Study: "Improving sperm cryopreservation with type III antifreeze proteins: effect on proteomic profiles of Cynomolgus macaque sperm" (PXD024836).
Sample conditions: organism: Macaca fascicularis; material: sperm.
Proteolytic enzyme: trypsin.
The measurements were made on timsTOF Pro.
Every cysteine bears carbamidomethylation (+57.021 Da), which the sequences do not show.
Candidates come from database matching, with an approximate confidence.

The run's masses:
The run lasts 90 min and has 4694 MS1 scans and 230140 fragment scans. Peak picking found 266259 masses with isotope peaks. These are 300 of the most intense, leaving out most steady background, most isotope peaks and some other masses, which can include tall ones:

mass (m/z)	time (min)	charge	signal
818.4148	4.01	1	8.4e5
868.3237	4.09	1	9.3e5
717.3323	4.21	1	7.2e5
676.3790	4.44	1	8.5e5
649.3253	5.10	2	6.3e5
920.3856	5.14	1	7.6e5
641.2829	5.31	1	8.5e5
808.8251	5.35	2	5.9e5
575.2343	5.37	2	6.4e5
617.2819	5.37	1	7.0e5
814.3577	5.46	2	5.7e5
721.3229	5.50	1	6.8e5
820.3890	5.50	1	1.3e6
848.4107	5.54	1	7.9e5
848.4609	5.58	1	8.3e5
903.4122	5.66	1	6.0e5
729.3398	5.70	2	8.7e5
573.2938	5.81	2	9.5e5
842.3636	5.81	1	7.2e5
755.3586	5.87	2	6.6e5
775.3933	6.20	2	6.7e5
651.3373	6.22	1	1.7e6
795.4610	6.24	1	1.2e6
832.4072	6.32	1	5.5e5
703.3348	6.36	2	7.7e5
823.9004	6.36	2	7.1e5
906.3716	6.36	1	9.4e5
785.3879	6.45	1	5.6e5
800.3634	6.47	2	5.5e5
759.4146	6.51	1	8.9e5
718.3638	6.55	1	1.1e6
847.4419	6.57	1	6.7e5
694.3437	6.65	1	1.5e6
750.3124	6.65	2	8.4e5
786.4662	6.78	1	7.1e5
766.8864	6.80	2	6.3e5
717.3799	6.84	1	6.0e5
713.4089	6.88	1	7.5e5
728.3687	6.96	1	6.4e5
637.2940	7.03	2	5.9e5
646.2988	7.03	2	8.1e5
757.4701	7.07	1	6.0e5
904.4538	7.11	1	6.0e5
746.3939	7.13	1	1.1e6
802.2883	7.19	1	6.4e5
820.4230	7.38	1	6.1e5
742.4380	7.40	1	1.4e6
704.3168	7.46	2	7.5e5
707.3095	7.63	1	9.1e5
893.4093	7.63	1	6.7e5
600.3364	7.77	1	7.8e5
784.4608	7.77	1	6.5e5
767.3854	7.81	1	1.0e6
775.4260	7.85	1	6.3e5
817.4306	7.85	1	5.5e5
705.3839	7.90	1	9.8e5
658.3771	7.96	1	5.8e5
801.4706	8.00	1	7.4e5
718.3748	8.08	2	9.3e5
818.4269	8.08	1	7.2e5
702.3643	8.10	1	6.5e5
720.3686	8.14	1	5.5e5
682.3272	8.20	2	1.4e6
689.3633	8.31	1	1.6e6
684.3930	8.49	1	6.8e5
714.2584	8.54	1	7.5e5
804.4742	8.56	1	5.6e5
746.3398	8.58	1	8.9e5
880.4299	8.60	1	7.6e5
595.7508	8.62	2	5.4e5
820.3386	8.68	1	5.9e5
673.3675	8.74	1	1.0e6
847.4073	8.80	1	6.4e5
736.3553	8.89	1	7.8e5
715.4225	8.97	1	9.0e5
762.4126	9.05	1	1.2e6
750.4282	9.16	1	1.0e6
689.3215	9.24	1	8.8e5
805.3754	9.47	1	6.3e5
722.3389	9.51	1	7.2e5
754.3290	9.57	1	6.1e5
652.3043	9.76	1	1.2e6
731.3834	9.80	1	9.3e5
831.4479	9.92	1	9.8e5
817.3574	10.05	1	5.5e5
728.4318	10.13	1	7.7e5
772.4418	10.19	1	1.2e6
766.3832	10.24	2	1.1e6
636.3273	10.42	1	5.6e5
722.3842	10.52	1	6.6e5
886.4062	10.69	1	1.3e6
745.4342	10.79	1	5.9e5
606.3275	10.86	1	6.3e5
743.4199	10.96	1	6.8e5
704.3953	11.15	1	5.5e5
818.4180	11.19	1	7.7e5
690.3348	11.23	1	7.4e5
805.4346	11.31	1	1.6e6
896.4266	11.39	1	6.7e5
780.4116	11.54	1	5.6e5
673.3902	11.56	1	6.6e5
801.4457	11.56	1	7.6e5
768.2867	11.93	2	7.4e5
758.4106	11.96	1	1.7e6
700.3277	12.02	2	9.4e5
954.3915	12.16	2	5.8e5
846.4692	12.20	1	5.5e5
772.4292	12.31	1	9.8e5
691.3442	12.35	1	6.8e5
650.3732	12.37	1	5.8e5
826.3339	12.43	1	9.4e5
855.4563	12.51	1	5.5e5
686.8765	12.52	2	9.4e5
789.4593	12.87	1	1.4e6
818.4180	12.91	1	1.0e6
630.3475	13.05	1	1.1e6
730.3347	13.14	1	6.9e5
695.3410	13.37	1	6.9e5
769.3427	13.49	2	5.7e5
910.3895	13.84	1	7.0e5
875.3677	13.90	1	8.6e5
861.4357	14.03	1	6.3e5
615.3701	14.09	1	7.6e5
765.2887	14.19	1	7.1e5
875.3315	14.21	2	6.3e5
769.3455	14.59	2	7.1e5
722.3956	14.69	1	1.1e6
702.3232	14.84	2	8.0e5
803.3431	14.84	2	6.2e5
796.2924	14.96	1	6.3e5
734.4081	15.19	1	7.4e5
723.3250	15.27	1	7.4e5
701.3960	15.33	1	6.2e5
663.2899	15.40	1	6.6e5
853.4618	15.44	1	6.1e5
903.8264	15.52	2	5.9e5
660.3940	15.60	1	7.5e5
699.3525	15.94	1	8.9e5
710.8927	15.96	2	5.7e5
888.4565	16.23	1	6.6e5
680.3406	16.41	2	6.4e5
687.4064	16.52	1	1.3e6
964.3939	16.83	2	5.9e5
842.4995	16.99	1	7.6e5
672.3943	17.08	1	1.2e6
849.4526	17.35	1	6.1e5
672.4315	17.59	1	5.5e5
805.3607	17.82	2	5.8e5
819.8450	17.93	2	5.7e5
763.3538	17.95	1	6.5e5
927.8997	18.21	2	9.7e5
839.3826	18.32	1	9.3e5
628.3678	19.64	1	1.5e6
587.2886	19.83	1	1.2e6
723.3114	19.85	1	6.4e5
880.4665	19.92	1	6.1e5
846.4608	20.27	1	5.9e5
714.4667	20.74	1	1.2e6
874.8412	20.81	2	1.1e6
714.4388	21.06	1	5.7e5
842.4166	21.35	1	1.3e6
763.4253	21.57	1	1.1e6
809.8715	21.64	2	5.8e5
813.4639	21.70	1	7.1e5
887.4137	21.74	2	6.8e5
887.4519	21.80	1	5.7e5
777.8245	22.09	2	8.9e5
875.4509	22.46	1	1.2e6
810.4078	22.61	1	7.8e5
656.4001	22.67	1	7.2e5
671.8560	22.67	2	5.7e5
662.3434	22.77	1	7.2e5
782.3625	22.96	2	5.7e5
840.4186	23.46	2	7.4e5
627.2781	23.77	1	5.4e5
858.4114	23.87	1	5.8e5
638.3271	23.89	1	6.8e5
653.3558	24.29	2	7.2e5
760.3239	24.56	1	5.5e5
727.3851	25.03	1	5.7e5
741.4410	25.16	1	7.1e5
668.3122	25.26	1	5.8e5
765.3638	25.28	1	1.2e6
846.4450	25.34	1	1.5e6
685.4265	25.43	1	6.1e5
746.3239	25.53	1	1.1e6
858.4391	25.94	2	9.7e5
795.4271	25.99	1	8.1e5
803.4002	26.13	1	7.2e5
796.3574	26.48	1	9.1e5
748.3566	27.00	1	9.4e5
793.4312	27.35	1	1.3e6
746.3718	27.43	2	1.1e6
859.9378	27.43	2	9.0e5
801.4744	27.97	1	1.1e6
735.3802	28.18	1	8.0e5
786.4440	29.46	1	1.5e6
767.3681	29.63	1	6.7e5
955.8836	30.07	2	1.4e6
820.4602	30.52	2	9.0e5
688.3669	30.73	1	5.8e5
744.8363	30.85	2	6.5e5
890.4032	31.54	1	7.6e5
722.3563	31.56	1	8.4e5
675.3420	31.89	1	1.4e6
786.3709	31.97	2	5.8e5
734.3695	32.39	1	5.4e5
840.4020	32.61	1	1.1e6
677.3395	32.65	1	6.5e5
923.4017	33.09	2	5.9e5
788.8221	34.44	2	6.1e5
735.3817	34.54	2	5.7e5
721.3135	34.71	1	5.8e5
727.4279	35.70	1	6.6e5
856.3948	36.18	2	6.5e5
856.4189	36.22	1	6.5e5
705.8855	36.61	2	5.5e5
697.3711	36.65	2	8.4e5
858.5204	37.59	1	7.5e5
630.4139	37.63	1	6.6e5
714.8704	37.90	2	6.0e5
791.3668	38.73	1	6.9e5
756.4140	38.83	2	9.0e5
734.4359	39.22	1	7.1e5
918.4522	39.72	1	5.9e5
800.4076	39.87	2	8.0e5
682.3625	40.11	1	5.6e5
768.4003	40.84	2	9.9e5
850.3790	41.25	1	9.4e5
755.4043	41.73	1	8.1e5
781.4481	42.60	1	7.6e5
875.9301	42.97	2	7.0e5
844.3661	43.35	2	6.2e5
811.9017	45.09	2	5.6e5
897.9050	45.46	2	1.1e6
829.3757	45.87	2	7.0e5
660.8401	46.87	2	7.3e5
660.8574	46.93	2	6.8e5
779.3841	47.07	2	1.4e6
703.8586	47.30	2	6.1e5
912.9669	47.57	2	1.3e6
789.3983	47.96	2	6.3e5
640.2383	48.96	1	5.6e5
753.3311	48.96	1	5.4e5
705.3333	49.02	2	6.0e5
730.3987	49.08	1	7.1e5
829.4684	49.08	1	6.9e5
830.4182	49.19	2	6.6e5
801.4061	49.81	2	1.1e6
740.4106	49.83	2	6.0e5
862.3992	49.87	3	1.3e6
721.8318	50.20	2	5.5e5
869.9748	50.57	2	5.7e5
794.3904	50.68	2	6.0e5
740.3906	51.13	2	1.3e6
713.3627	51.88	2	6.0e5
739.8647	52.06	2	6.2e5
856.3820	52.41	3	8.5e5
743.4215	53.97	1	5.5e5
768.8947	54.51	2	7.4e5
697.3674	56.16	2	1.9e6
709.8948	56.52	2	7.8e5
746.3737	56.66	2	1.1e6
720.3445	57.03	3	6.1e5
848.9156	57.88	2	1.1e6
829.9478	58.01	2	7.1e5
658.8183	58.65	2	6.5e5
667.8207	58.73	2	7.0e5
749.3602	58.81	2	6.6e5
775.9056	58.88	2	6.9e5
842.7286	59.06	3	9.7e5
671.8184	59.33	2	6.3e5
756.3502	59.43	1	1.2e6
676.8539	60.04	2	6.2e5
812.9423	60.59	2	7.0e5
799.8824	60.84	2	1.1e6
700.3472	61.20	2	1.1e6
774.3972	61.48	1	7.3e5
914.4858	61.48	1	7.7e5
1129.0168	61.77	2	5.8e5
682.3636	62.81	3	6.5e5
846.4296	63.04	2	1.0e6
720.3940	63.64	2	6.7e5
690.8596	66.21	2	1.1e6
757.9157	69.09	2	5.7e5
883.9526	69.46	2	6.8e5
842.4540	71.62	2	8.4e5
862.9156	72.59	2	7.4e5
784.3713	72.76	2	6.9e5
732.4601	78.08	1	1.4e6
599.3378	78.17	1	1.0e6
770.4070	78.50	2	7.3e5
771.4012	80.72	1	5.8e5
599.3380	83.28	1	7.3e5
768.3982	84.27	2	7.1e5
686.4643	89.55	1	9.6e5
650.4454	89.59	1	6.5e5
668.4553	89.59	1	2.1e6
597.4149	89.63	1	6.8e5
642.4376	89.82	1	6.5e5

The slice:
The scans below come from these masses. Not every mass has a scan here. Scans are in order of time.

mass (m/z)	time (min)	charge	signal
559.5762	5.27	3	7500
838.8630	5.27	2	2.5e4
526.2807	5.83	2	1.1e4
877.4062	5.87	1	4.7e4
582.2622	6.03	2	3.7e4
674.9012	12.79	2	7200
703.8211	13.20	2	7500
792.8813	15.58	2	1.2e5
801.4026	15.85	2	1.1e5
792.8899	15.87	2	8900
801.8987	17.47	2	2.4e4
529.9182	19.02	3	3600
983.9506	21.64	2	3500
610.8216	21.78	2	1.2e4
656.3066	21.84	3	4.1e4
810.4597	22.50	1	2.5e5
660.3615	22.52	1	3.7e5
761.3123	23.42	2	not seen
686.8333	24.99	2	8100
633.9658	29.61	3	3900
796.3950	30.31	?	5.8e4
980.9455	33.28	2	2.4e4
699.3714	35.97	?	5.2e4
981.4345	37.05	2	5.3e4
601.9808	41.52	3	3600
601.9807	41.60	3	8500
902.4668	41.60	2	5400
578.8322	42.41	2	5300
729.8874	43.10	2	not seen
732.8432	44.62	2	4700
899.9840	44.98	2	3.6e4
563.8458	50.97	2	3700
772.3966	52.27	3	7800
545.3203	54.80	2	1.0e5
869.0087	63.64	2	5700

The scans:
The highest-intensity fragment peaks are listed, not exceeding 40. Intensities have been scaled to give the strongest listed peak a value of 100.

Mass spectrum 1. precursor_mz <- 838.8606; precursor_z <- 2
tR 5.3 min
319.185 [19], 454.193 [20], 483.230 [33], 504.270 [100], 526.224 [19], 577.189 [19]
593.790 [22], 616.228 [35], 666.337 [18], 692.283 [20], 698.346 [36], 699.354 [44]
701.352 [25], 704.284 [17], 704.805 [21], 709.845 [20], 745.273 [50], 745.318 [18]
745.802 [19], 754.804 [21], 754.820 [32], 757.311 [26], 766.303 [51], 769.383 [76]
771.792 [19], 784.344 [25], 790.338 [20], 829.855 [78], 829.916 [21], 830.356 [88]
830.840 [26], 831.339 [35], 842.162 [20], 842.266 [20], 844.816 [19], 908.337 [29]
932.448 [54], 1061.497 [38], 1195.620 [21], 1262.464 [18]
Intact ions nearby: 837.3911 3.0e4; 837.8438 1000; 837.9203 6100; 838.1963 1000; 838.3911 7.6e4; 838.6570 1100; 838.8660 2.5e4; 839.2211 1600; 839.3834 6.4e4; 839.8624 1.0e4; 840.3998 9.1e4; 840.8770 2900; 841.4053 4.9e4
Assignment: PATGCEEYAGHGQATK
Confidence: probable, 90%
Assignments:
504.27: y5
698.35: y7
769.38: y8
932.45: y9
1061.50: y10
704.28: y13 2+
754.82: y14 2+
790.34: y15 2+
616.23: b6
745.27: b7
908.34: b8
745.80: y14-H2O 2+
757.31: b15-NH3 2+
829.86: p-H2O 2+
830.36: p-NH3 2+

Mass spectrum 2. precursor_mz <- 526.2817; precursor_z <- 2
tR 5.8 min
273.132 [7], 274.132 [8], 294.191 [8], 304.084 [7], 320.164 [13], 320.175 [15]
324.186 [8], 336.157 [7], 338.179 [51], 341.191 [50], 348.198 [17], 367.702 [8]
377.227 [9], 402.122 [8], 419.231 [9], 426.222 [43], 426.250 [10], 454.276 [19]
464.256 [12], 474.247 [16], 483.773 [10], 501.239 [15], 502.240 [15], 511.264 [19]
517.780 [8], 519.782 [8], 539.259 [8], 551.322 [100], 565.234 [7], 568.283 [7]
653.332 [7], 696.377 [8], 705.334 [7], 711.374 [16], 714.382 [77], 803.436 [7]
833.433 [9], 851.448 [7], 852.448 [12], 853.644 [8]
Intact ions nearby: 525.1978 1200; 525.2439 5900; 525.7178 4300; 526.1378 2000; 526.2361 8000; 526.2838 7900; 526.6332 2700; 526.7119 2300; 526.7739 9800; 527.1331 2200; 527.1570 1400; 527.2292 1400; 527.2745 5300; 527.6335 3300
Assignment: SLHYPLHGK
Confidence: secure, 99%
Assignments:
341.19: y3
454.28: y4
551.32: y5
714.38: y6
851.45: y7
426.22: y7 2+
338.18: b3
501.24: b4
711.37: b6
474.25: y8-NH3 2+
320.18: b3-H2O
517.78: p-NH3 2+
348.20: PLH internal
511.26: LHYP internal

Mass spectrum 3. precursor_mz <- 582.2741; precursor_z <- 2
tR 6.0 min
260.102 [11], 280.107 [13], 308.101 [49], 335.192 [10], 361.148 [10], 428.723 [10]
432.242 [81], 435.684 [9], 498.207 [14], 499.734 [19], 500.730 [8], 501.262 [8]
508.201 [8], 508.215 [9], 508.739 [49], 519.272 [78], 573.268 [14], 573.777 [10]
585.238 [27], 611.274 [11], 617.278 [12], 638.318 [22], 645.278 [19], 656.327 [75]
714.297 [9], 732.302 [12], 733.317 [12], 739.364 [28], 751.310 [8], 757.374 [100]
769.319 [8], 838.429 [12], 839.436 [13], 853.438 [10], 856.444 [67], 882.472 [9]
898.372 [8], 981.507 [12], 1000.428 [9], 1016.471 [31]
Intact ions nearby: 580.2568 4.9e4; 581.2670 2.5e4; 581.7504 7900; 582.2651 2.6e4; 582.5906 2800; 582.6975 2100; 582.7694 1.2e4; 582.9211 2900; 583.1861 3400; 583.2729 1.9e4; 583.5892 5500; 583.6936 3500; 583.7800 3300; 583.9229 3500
Assignment: FCVTHSPSTK
Confidence: secure, 99%
Assignments:
335.19: y3
432.24: y4
519.27: y5
656.33: y6
757.37: y7
856.44: y8
428.72: y8 2+
1016.47: y9
508.74: y9 2+
308.10: b2
508.22: b4
645.28: b5
732.30: b6
501.26: y5-H2O
638.32: y6-H2O
739.36: y7-H2O
838.43: y8-H2O
499.73: y9-H2O 2+
714.30: b6-H2O
898.37: b8-H2O
280.11: a2
617.28: a5
573.27: p-H2O 2+
260.10: CV internal
361.15: CVT internal
498.21: CVTH internal

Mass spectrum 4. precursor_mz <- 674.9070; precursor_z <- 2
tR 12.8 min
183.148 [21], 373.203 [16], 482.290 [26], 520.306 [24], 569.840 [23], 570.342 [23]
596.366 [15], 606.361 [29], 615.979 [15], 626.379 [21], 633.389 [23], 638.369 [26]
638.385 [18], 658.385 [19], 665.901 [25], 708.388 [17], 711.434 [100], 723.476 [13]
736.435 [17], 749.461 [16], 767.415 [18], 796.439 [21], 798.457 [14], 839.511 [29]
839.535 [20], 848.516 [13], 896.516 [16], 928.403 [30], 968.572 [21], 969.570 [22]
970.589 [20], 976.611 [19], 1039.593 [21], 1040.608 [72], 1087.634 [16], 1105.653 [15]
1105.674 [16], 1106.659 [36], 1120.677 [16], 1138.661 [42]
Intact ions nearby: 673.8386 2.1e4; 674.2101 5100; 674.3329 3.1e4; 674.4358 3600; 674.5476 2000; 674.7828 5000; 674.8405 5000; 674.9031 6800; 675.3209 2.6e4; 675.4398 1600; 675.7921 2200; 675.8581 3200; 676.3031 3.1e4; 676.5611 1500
Assignment: PLVAEKPLKEPK
Confidence: secure, 99%
Assignments:
373.20: y3
711.43: y6
839.54: y7
968.57: y8
1039.59: y9
520.31: y9 2+
1138.66: y10
569.84: y10 2+
626.38: y11 2+
638.39: b6
848.52: b8
976.61: b9
1105.65: b10
596.37: y5-H2O
1120.68: y10-H2O
1087.63: b10-H2O
183.15: a2
665.90: p-H2O 2+
570.34: y10 2+ iso1
969.57: y8 iso1

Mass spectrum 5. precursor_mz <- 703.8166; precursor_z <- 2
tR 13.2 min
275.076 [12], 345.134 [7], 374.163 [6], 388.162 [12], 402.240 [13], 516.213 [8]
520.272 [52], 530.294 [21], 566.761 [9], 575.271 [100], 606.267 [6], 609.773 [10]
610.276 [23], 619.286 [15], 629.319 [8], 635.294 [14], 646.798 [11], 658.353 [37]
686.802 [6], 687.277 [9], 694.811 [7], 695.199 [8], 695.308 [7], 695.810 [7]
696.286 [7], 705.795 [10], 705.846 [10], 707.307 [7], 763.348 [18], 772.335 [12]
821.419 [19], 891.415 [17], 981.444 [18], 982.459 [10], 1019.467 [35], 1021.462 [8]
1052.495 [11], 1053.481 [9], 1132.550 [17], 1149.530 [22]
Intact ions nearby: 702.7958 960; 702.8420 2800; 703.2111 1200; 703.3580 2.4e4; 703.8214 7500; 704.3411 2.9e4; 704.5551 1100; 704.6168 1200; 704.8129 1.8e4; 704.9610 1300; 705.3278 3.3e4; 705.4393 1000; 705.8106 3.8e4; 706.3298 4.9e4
Assignment: NCIQQQDPEFK
Confidence: secure, 99%
Assignments:
520.27: y4
635.29: y5
763.35: y6
891.42: y7
1019.47: y8
1132.55: y9
646.80: y10 2+
275.08: b2
388.16: b3
516.21: b4
772.34: b6
694.81: p-H2O 2+
695.31: p-NH3 2+
695.81: p-NH3 2+ iso1
Likely interfering peptide: DGSPACYQQLNR, charge 2, m/z 704.81; its peaks: y3 402.24, y4 530.29, y5 658.35, y6 821.42, y7 981.44, y9 1149.53

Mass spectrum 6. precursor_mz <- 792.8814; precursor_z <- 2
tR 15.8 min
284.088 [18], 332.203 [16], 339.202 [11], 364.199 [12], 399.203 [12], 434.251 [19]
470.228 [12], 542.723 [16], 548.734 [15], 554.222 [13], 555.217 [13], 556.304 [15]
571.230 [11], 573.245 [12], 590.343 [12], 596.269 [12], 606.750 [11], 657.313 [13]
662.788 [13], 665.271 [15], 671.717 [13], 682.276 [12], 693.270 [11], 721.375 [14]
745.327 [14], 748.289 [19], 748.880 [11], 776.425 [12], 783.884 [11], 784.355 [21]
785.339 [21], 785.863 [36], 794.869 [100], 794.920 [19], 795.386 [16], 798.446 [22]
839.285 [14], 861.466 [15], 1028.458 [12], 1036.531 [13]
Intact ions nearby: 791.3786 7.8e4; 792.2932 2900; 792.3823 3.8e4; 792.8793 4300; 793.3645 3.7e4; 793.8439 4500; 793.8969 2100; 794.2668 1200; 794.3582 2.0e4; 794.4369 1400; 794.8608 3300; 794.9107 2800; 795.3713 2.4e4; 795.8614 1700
Assignment: AQEAINN(-nh3)SVGSPSSIK
Confidence: outside chance, 10%
Lower-ranked matches: AQEAIN(-nh3)NSVGSPSSIK (outside chance, 10%); AQ(-nh3)EAINNSVGSPSSIK (outside chance, 10%)
Assignments for the first candidate:
861.47: y9
783.88: p-H2O 2+

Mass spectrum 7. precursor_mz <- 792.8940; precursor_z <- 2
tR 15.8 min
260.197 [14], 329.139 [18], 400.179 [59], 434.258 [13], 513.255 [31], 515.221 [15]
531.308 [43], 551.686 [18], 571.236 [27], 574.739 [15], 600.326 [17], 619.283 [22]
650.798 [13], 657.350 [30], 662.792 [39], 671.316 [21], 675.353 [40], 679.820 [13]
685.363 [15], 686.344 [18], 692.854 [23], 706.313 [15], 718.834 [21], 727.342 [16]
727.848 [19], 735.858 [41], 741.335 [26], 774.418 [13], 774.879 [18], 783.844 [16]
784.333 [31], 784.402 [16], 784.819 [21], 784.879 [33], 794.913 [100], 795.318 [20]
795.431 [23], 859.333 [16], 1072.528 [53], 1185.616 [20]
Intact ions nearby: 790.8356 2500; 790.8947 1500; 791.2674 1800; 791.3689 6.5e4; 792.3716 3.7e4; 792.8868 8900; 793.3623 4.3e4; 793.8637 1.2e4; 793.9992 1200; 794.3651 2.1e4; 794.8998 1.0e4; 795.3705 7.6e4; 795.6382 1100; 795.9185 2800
Assignment: AQEAIN(-nh3)NSVGSPSSIK
Confidence: outside chance, 20%
Lower-ranked matches: AQEAINN(-nh3)SVGSPSSIK (outside chance, 20%)
Assignments for the first candidate:
260.20: y2
434.26: y4
531.31: y5
675.35: y7
774.42: y8
1072.53: y11
1185.62: y12
329.14: b3
400.18: b4
513.26: b5
600.33: y6-H2O
657.35: y7-H2O
706.31: b7-H2O

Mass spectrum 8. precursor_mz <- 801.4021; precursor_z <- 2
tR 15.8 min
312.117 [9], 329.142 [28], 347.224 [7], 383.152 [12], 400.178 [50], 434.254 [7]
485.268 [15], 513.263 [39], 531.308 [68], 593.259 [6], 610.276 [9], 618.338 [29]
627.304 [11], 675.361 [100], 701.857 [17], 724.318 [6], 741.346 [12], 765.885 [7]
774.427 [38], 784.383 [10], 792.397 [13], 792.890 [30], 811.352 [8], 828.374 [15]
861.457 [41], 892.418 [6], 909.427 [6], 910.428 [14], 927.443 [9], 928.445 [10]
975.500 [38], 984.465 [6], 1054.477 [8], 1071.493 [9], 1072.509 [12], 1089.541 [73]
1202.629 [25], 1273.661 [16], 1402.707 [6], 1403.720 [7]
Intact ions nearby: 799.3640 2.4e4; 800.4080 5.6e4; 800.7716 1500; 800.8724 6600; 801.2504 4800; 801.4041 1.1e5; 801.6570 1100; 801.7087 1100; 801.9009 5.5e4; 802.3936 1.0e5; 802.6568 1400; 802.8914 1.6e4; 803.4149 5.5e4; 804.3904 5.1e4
Assignment: AQEAINNSVGSPSSIK
Confidence: secure, 99%
Assignments:
347.22: y3
434.25: y4
531.31: y5
618.34: y6
675.36: y7
774.43: y8
861.46: y9
975.50: y10
1089.54: y11
1202.63: y12
1273.66: y13
1402.71: y14
701.86: y14 2+
765.89: y15 2+
329.14: b3
400.18: b4
513.26: b5
627.30: b6
741.35: b7
828.37: b8
927.44: b9
984.47: b10
1071.49: b11
1072.51: y11-NH3
312.12: b3-NH3
383.15: b4-NH3
610.28: b6-NH3
724.32: b7-NH3
811.35: b8-NH3
909.43: b9-H2O
1054.48: b11-NH3
485.27: a5
792.40: p-H2O 2+
792.89: p-NH3 2+
928.45: b9 iso1
1403.72: y14 iso1

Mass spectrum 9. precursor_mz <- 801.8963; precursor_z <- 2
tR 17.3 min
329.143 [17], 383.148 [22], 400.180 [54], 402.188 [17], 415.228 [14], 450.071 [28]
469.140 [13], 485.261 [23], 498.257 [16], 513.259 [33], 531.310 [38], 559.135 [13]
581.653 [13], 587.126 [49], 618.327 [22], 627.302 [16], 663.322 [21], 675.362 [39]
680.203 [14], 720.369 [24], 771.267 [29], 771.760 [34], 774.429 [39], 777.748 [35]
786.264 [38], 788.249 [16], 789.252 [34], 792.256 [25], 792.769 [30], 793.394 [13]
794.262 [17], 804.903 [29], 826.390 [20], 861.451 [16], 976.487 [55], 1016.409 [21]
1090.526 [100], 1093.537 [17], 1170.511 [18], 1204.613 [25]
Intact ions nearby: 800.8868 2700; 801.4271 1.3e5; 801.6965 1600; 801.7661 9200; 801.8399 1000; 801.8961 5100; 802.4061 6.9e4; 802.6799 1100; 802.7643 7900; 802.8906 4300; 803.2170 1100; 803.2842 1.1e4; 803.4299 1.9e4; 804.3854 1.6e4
Compared with scan 8, this peptide measures about 0.99 Da heavier. The peaks in common include that scan's b3, b4, b5, b6, y5, y7 and y8. Moved by the same mass: that scan's y10 to 976.49, y11 to 1090.53.
Assignment: AQEAINN(deam)SVGSPSSIK
Confidence: secure, 98%
Assignments:
531.31: y5
675.36: y7
774.43: y8
976.49: y10
1090.53: y11
329.14: b3
400.18: b4
513.26: b5
627.30: b6

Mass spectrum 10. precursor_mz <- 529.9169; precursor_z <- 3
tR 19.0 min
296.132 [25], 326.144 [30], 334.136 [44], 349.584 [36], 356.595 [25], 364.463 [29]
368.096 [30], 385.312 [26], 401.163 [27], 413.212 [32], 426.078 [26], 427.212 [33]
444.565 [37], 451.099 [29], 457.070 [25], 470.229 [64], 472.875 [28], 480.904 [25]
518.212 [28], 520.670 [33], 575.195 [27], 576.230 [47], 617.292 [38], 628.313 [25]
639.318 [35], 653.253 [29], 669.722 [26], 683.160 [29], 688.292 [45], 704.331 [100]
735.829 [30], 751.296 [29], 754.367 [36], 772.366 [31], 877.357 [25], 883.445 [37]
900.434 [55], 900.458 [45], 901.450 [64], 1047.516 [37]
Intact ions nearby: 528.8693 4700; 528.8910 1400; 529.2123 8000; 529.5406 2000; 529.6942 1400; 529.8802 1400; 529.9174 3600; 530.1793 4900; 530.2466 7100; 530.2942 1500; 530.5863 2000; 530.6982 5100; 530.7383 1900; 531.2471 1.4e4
Assignment: TNTSHFPVSFHADK
Confidence: probable, 90%
Assignments:
470.23: y4
617.29: y5
704.33: y6
900.46: y8
1047.52: y9
688.29: b6
883.45: y8-NH3
326.14: TSH internal
639.32: PVSFHA internal

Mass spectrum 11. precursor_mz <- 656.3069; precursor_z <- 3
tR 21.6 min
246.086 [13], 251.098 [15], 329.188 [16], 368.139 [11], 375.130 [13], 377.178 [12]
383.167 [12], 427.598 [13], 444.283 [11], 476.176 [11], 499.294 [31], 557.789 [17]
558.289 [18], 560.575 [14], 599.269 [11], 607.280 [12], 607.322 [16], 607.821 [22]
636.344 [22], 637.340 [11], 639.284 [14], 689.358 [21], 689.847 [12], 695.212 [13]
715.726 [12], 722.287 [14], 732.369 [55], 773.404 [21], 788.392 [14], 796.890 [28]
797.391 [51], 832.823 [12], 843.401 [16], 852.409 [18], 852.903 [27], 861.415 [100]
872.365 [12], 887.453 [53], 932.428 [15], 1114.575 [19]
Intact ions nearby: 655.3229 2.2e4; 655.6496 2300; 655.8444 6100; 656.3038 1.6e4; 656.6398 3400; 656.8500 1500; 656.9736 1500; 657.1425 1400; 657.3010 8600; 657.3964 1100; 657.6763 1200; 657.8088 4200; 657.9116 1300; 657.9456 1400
Assignment: NMEESYVNLNHHGLGPR
Confidence: secure, 99%
Assignments:
329.19: y3
499.29: y5
636.34: y6
773.40: y7
887.45: y8
1114.58: y10
557.79: y10 2+
607.32: y11 2+
732.37: y13 2+
796.89: y14 2+
861.42: y15 2+
246.09: b2
375.13: b3
788.39: y14-NH3 2+
852.41: y15-H2O 2+
852.90: y15-NH3 2+
251.10: SY internal
377.18: YVN internal
558.29: y10 2+ iso1
607.82: y11 2+ iso1
797.39: y14 2+ iso1

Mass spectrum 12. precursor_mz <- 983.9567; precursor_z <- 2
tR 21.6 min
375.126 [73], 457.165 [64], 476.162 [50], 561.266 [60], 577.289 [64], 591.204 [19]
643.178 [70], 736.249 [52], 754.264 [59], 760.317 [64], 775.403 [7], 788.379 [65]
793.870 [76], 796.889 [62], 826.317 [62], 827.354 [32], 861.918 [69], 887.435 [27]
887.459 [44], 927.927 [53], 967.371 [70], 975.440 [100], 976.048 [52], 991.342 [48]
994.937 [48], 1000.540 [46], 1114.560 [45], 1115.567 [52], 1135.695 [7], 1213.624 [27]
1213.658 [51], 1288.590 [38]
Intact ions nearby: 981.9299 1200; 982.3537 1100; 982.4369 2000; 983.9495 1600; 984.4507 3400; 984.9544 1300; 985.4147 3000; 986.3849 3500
The same neutral mass as scan 11, in a different charge state and at about the same time. Recurring here: that scan's b3, y8, y10 and y14 2+.
Assignment: NMEESYVNLNHHGLGPR
Confidence: probable, 90%
Assignments:
887.46: y8
1000.54: y9
1114.56: y10
1213.66: y11
796.89: y14 2+
375.13: b3
591.20: b5
754.26: b6
967.37: b8
788.38: y14-NH3 2+
736.25: b6-H2O
975.44: p-NH3 2+
1115.57: y10 iso1

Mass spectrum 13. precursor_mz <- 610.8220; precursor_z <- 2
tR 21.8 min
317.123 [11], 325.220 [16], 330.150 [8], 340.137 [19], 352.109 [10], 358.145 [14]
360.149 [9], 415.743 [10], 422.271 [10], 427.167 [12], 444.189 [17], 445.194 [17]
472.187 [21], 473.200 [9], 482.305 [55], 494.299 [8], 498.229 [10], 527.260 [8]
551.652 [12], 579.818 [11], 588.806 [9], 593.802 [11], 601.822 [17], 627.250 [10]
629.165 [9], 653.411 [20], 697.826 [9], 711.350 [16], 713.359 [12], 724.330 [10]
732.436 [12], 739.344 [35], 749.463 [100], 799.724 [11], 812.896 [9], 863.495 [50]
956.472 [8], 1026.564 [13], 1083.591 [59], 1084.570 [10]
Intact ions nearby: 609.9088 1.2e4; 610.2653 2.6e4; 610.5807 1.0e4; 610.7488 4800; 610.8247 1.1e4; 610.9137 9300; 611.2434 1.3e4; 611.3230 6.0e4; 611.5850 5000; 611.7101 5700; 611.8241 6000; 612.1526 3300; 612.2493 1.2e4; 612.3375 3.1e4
Assignment: HGYNPGLPPLR
Confidence: secure, 99%
Assignments:
482.31: y4
749.46: y7
863.50: y8
1026.56: y9
1083.59: y10
358.15: b3
472.19: b4
739.34: b7
732.44: y7-NH3
340.14: b3-H2O
330.15: a3
711.35: a7
601.82: p-H2O 2+

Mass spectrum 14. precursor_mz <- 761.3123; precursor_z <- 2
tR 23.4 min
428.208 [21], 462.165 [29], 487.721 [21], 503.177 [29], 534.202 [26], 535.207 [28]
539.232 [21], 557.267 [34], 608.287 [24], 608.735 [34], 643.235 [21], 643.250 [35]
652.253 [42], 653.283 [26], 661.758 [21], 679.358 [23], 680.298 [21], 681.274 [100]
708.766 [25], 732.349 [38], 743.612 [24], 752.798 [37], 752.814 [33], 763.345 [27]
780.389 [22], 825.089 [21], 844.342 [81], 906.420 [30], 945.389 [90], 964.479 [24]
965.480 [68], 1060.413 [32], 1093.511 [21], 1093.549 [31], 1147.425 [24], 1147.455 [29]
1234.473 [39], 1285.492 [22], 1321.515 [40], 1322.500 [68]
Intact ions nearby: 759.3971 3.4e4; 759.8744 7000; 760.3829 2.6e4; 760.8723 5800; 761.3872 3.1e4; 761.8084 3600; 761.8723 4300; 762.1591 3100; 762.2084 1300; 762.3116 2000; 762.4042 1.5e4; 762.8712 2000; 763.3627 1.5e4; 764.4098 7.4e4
Assignment: SLSSSDTYFDDER
Confidence: secure, 99%
Assignments:
534.20: y4
681.27: y5
844.34: y6
945.39: y7
1060.41: y8
1147.46: y9
1234.47: y10
1321.52: y11
608.74: y10-H2O 2+
652.25: y11-H2O 2+
752.81: p-NH3 2+

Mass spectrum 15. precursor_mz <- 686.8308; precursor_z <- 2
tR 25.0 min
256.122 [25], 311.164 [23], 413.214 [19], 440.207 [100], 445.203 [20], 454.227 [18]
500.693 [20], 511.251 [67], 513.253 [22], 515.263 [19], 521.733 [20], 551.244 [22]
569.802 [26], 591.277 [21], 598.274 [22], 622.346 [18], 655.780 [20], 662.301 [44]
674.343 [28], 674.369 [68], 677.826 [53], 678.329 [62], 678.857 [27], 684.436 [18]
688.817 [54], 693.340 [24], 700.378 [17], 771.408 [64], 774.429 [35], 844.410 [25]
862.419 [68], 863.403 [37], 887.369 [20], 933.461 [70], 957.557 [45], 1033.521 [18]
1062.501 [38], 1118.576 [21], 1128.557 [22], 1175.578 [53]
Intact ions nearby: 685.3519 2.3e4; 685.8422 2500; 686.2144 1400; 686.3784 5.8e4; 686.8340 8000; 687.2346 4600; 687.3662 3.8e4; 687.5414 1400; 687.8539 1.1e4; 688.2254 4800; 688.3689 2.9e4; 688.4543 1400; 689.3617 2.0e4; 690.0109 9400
Assignment: QS(-h2o)LEASLAETEGR
Confidence: probable, 85%
Assignments:
591.28: y5
662.30: y6
862.42: y8
933.46: y9
1062.50: y10
1175.58: y11
311.16: b3
440.21: b4
511.25: b5
598.27: b6
445.20: y4-NH3
844.41: y8-H2O
693.34: b7-H2O
677.83: p-H2O 2+
678.33: p-NH3 2+

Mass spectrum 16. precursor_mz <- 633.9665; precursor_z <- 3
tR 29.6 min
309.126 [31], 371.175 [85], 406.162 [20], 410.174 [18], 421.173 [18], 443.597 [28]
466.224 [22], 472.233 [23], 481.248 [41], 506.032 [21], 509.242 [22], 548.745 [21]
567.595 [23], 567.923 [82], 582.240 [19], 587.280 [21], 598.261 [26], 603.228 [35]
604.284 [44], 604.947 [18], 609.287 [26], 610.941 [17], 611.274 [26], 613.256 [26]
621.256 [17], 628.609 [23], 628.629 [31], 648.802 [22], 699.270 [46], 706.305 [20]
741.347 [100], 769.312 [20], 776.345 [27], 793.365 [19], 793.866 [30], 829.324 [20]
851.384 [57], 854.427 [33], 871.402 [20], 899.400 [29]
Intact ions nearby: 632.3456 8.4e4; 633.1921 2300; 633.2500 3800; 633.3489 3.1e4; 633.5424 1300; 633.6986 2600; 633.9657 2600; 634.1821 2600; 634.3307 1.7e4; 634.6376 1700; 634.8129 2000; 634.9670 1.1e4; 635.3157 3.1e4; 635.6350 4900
Assignment: SLNGHEFNFIHDVNEK
Confidence: probable, 90%
Assignments:
604.28: y5
741.35: y6
371.18: y6 2+
854.43: y7
793.37: y13 2+
509.24: b5
899.40: b8
648.80: b11 2+
706.31: b12 2+
472.23: y4-NH3
621.26: b6-NH3
481.25: a5
309.13: NGH internal
793.87: y13 2+ iso1

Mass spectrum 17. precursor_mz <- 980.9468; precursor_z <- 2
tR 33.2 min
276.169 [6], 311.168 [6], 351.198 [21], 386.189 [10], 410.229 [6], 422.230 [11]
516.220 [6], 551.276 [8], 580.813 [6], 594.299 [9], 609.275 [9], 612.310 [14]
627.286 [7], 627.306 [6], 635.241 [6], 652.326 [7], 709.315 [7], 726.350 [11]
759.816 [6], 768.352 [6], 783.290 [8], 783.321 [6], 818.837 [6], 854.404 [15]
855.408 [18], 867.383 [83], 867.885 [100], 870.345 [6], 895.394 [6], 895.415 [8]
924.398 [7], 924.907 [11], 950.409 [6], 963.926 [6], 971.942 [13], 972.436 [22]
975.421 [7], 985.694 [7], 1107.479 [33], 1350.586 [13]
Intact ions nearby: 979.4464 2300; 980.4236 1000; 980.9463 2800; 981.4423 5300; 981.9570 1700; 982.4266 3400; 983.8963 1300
Assignment: LNPTWNQPDQDTEAGFK
Confidence: secure, 99%
Assignments:
351.20: y3
422.23: y4
551.28: y5
652.33: y6
895.42: y8
1107.48: y10
768.35: y13 2+
867.38: y15 2+
924.40: y16 2+
612.31: b5
726.35: b6
854.40: b7
276.17: y2-H2O
609.28: y11-H2O 2+
759.82: y13-NH3 2+
594.30: b5-H2O
709.32: b6-NH3
971.94: p-H2O 2+
972.44: p-NH3 2+
627.29: PTWNQ internal
867.89: y15 2+ iso1
924.91: y16 2+ iso1

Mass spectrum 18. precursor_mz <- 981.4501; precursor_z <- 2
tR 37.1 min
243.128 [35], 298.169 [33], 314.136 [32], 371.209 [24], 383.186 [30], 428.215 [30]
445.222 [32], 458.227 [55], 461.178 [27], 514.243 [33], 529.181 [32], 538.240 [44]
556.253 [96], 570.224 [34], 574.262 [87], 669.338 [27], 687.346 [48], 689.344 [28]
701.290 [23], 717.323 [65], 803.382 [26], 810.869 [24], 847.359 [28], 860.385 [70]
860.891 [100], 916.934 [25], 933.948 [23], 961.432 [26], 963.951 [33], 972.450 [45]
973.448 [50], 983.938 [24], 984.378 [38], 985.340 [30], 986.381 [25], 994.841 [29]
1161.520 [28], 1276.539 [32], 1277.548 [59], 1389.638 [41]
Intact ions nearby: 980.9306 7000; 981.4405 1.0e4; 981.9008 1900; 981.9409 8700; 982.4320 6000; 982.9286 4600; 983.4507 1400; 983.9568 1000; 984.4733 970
Assignment: ELTTEIDSNIEQMSSHK
Confidence: probable, 90%
Assignments:
458.23: y4
717.32: y6
860.39: y15 2+
916.93: y16 2+
243.13: b2
445.22: b4
574.26: b5
687.35: b6
556.25: b5-H2O
669.34: b6-H2O
972.45: p-H2O 2+
860.89: y15 2+ iso1

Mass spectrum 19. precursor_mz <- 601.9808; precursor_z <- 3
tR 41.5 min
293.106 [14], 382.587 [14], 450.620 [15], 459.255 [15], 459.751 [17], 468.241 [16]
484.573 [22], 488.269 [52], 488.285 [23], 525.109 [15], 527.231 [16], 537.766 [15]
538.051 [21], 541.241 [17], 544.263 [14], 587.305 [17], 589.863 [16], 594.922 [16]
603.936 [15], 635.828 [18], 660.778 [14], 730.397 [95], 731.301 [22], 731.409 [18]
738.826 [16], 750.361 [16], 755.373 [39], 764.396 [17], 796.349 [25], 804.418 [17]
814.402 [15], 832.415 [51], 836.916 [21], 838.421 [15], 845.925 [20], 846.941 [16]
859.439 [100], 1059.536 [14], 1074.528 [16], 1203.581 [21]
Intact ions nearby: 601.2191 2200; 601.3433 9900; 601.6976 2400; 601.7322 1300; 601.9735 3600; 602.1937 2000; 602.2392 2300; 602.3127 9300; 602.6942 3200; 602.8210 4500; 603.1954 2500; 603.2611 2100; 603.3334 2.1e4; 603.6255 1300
Assignment: IYEKPNSIEELAELR
Confidence: secure, 99%
Assignments:
488.29: y4
730.40: y6
859.44: y7
1059.54: y9
587.31: y10 2+
635.83: y11 2+
764.40: y13 2+
845.93: y14 2+
832.42: b7
1074.53: b9
537.77: b9 2+
1203.58: b10
836.92: y14-H2O 2+
814.40: b7-H2O
750.36: b13-NH3 2+
804.42: a7

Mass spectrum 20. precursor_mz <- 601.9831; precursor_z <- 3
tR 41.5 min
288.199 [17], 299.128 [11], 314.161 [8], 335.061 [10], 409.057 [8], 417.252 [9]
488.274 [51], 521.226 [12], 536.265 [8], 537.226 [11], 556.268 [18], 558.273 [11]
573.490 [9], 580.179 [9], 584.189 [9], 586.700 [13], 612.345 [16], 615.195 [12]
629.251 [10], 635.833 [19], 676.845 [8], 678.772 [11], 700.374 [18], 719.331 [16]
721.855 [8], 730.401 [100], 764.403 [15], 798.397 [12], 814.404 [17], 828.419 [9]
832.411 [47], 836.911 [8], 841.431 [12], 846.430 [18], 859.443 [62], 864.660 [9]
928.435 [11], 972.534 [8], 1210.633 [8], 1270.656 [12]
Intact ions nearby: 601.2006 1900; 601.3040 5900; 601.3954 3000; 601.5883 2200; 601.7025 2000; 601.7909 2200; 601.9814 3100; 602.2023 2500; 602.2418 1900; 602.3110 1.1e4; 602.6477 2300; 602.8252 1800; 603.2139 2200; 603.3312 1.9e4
The same precursor as scan 19 and at about the same time. Shared peaks include that scan's b7, y4, y6, y7, y11 2+ and y13 2+.
Assignment: IYEKPNSIEELAELR
Confidence: secure, 99%
Assignments:
288.20: y2
417.25: y3
488.27: y4
730.40: y6
859.44: y7
972.53: y8
1270.66: y11
635.83: y11 2+
764.40: y13 2+
832.41: b7
841.43: y7-H2O
836.91: y14-H2O 2+
814.40: b7-H2O

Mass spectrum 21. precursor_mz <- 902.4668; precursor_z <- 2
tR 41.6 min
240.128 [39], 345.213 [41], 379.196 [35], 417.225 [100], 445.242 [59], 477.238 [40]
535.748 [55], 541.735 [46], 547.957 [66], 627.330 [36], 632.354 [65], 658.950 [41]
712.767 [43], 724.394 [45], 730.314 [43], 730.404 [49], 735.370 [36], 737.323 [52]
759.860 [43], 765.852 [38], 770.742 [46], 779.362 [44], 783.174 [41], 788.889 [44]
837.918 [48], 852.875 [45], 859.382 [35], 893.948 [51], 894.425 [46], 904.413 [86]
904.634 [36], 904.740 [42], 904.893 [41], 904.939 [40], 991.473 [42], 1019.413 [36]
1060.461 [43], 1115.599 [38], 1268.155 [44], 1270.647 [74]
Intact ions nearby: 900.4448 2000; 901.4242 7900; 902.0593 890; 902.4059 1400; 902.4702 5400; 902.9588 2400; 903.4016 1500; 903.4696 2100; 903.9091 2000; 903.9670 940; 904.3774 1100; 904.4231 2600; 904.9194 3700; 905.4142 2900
Assignment: IYEKPNSIEELAELR
Confidence: uncertain, 60%
Assignments:
730.40: y6
1270.65: y11
627.33: y11-NH3 2+
893.95: p-NH3 2+

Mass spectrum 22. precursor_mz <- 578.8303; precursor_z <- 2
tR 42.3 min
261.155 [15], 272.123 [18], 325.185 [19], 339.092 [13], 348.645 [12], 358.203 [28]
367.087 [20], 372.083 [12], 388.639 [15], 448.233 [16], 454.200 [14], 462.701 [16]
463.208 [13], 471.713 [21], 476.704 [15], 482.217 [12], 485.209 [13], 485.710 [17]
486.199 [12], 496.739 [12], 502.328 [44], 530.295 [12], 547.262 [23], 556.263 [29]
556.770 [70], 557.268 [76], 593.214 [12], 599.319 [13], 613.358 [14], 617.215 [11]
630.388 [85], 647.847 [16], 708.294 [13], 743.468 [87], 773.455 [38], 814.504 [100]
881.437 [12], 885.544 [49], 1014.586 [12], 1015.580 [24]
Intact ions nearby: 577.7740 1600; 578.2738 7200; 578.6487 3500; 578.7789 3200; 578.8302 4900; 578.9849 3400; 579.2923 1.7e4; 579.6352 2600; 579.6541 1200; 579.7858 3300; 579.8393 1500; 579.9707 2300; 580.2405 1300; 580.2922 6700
Assignment: AAEAALQTLLR
Confidence: secure, 99%
Assignments:
502.33: y4
630.39: y5
743.47: y6
814.50: y7
885.54: y8
1014.59: y9
272.12: b3
613.36: y5-NH3

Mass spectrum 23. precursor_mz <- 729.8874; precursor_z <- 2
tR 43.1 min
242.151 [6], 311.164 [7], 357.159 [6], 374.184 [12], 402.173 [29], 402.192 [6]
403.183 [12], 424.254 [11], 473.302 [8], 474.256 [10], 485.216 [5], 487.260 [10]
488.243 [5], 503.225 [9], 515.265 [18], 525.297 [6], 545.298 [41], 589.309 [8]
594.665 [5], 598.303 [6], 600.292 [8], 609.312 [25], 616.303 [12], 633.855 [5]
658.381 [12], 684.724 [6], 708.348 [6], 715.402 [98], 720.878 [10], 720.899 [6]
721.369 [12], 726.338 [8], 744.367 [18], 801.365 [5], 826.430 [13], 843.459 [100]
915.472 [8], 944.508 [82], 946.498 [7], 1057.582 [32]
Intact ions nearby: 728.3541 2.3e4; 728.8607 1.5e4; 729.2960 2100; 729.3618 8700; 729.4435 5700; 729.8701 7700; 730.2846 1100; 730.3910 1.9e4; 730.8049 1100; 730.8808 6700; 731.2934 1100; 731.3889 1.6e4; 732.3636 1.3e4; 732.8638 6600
Assignment: LGACLTQGLAEVAR
Confidence: secure, 99%
Assignments:
474.26: y4
545.30: y5
658.38: y6
715.40: y7
843.46: y8
944.51: y9
1057.58: y10
609.31: y11 2+
242.15: b3
402.17: b4
515.27: b5
616.30: b6
744.37: b7
826.43: y8-NH3
598.30: b6-H2O
726.34: b7-H2O
374.18: a4
720.88: p-H2O 2+
721.37: p-NH3 2+
503.23: CLTQ internal

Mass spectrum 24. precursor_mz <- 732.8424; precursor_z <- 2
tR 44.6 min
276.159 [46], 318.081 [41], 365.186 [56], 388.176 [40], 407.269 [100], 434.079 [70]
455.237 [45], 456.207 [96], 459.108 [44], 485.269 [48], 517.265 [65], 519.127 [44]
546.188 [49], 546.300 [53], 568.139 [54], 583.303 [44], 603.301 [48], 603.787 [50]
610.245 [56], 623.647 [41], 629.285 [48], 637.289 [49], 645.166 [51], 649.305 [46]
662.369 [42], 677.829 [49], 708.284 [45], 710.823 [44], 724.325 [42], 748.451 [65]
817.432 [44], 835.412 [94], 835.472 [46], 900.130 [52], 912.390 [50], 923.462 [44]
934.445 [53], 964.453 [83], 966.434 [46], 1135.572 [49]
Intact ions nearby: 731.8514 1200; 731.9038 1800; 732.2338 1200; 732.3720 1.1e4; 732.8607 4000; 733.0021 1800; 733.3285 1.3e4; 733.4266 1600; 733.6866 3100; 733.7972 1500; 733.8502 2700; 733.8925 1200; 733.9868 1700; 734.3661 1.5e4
Assignment: ENSGLEDELISMK
Confidence: probable, 90%
Assignments:
365.19: y3
835.41: y7
964.45: y8
724.33: p-NH3 2+

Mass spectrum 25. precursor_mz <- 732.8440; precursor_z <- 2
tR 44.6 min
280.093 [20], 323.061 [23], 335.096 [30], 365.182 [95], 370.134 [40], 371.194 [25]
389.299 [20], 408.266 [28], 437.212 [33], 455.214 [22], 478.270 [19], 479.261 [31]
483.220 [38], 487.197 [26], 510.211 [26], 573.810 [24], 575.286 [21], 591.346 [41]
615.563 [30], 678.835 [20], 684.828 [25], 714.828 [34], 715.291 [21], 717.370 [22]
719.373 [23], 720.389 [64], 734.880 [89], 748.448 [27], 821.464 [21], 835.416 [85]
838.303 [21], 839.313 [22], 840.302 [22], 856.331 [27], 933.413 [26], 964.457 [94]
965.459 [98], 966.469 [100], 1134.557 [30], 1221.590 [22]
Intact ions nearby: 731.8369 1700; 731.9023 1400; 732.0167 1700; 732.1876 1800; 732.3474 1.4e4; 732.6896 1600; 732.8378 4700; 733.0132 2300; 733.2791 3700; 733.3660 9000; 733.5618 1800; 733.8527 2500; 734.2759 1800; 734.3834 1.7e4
Same precursor as scan 24 and at about the same time. Recurring here: scan 24's y3, y7 and y8.
Assignment: ENSGLEDELISMK
Confidence: secure, 99%
Assignments:
365.18: y3
478.27: y4
591.35: y5
720.39: y6
835.42: y7
964.46: y8
1134.56: y10
1221.59: y11
370.13: b4-H2O
483.22: b5-H2O
856.33: b8-H2O
487.20: LEDE internal
965.46: y8 iso1
966.47: y8 iso2

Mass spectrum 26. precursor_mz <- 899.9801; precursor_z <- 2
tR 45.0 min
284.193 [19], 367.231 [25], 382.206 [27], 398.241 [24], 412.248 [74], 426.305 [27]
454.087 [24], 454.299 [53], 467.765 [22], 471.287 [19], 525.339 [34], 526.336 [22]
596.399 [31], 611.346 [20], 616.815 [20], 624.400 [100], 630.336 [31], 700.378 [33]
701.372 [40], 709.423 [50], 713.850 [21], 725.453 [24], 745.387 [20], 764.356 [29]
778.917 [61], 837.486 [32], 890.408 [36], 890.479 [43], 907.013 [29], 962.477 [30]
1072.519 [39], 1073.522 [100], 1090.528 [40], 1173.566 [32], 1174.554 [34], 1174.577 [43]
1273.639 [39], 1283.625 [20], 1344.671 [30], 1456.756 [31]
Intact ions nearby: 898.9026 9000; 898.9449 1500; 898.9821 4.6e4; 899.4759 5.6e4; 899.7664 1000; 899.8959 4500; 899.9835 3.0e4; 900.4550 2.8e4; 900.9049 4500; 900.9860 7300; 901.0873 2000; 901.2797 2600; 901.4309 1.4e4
Assignment: TAAVGPLVGAVVQGTDSTR
Confidence: probable, 90%
Assignments:
764.36: y7
962.48: y9
1090.53: y11
700.38: y14 2+
1456.76: y15
709.42: b8
837.49: b10
1072.52: y11-H2O
1073.52: y11-NH3
382.21: b5-H2O
367.23: VGPL internal
398.24: AVVQ internal
Likely interfering peptide: LGAIVAVTGDGVNDSPALK, charge 2, m/z 898.98; its peaks: b5 454.30, b6 525.34, b8 725.45, y12 1173.57

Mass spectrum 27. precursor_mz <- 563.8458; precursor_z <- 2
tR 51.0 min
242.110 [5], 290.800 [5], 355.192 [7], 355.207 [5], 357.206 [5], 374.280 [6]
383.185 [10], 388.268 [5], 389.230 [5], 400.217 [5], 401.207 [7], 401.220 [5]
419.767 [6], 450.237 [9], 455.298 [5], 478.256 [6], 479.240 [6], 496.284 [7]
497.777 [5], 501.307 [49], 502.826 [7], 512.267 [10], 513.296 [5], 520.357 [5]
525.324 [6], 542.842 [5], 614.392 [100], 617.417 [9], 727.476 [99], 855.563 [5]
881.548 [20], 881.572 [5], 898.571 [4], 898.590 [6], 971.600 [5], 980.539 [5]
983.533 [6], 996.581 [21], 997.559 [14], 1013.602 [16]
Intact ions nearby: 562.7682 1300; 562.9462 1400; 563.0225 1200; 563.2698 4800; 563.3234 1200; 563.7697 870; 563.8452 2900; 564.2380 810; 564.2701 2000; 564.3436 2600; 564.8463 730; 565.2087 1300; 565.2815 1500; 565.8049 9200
Assignment: LDK(carb)LLNLVR
Confidence: probable, 90%
Assignments:
501.31: y4
614.39: y5
727.48: y6
898.59: y7
1013.60: y8
400.22: b3
513.30: b4
881.55: y7-NH3
996.58: y8-NH3
383.19: b3-NH3
496.28: b4-NH3

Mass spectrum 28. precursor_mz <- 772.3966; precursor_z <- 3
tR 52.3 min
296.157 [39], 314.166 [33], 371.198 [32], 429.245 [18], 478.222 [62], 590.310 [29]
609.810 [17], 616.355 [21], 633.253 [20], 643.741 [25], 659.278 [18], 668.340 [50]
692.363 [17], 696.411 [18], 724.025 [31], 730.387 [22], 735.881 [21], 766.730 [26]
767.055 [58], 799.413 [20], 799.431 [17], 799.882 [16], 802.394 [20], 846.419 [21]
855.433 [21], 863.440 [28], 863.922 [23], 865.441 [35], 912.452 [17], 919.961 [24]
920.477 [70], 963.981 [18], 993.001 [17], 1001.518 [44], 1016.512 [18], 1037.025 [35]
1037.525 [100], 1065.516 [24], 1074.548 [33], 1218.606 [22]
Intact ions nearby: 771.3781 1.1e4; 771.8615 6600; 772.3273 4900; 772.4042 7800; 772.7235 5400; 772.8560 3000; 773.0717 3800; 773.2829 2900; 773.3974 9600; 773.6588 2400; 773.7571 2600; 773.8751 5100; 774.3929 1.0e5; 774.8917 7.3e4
Assignment: ELAYLEQLHGQHEAWLIHK
Confidence: uncertain, 45%
Lower-ranked matches: ELAYLEQLHGQHEAWLLHK (uncertain, 45%)
Assignments for the first candidate:
696.41: y5
1218.61: y10
609.81: y10 2+
863.44: y14 2+
919.96: y15 2+
1001.52: y16 2+
1037.03: y17 2+
314.17: b3
590.31: b5
1016.51: b17 2+
993.00: y16-NH3 2+
296.16: b3-H2O
766.73: p-NH3 3+

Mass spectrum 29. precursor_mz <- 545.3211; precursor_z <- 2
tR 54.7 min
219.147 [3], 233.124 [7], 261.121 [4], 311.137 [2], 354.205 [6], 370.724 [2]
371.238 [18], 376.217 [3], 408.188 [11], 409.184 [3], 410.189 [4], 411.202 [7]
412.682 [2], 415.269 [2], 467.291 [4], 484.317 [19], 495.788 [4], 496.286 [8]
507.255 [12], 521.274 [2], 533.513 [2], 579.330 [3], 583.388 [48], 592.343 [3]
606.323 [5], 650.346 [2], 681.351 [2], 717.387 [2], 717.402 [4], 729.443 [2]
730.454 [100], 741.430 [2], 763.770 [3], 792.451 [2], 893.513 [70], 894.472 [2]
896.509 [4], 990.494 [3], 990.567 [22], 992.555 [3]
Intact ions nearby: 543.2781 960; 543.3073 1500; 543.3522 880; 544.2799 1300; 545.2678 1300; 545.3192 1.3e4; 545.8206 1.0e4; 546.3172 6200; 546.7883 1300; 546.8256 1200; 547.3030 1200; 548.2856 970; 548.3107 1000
Assignment: VPYFVLPVR
Confidence: secure, 99%
Assignments:
371.24: y3
484.32: y4
583.39: y5
730.45: y6
893.51: y7
990.57: y8
495.79: y8 2+
507.26: b4
606.32: b5
467.29: y4-NH3
233.12: PY-CO internal
261.12: PY internal
311.14: YF internal
408.19: PYF internal
717.39: PYFVLP internal

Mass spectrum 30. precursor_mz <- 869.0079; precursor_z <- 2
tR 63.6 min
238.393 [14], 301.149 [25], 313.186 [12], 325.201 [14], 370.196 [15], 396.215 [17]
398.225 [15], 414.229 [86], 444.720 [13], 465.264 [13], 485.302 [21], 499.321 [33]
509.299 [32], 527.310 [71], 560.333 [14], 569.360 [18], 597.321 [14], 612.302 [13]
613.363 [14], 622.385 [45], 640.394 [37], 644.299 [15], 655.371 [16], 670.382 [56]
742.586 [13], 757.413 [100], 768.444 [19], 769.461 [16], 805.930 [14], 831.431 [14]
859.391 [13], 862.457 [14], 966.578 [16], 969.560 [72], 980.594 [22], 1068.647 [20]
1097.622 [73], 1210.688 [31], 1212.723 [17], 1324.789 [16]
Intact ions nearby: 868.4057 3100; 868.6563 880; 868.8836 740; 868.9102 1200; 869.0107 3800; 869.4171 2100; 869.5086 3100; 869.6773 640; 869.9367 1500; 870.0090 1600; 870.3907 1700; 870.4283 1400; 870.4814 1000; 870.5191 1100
Assignment: AQTLLIQVISGQQLPK
Confidence: secure, 99%
Assignments:
485.30: y4
613.36: y5
670.38: y6
757.41: y7
969.56: y9
1097.62: y10
1210.69: y11
769.46: y14 2+
301.15: b3
414.23: b4
527.31: b5
640.39: b6
768.44: b7
980.59: b9
396.22: b4-H2O
509.30: b5-H2O
622.39: b6-H2O
499.32: a5

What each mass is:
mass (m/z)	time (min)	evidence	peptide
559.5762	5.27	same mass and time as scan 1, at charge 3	PATGCEEYAGHGQATK
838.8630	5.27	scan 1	PATGCEEYAGHGQATK
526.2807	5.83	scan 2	SLHYPLHGK
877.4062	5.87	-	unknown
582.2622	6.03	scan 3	FCVTHSPSTK
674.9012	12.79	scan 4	PLVAEKPLKEPK
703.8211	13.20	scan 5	NCIQQQDPEFK
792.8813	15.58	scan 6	AQEAINN(-nh3)SVGSPSSIK (only a guess)
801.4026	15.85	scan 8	AQEAINNSVGSPSSIK
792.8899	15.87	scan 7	AQEAIN(-nh3)NSVGSPSSIK (only a guess)
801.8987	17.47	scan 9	AQEAINN(deam)SVGSPSSIK
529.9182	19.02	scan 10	TNTSHFPVSFHADK
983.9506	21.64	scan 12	NMEESYVNLNHHGLGPR
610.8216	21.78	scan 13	HGYNPGLPPLR
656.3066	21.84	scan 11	NMEESYVNLNHHGLGPR
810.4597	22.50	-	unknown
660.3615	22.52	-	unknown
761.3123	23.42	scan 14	SLSSSDTYFDDER
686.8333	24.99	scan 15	QS(-h2o)LEASLAETEGR
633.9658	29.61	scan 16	SLNGHEFNFIHDVNEK
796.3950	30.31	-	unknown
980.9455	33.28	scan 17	LNPTWNQPDQDTEAGFK
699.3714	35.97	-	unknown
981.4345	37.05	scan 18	ELTTEIDSNIEQMSSHK
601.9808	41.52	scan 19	IYEKPNSIEELAELR
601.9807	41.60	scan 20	IYEKPNSIEELAELR
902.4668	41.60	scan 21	IYEKPNSIEELAELR (uncertain)
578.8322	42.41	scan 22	AAEAALQTLLR
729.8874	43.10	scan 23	LGACLTQGLAEVAR
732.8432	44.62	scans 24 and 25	ENSGLEDELISMK
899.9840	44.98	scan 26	TAAVGPLVGAVVQGTDSTR
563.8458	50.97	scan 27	LDK(carb)LLNLVR
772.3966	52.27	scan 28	ELAYLEQLHGQHEAWLIHK (I or L uncertain)
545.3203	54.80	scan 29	VPYFVLPVR
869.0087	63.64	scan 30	AQTLLIQVISGQQLPK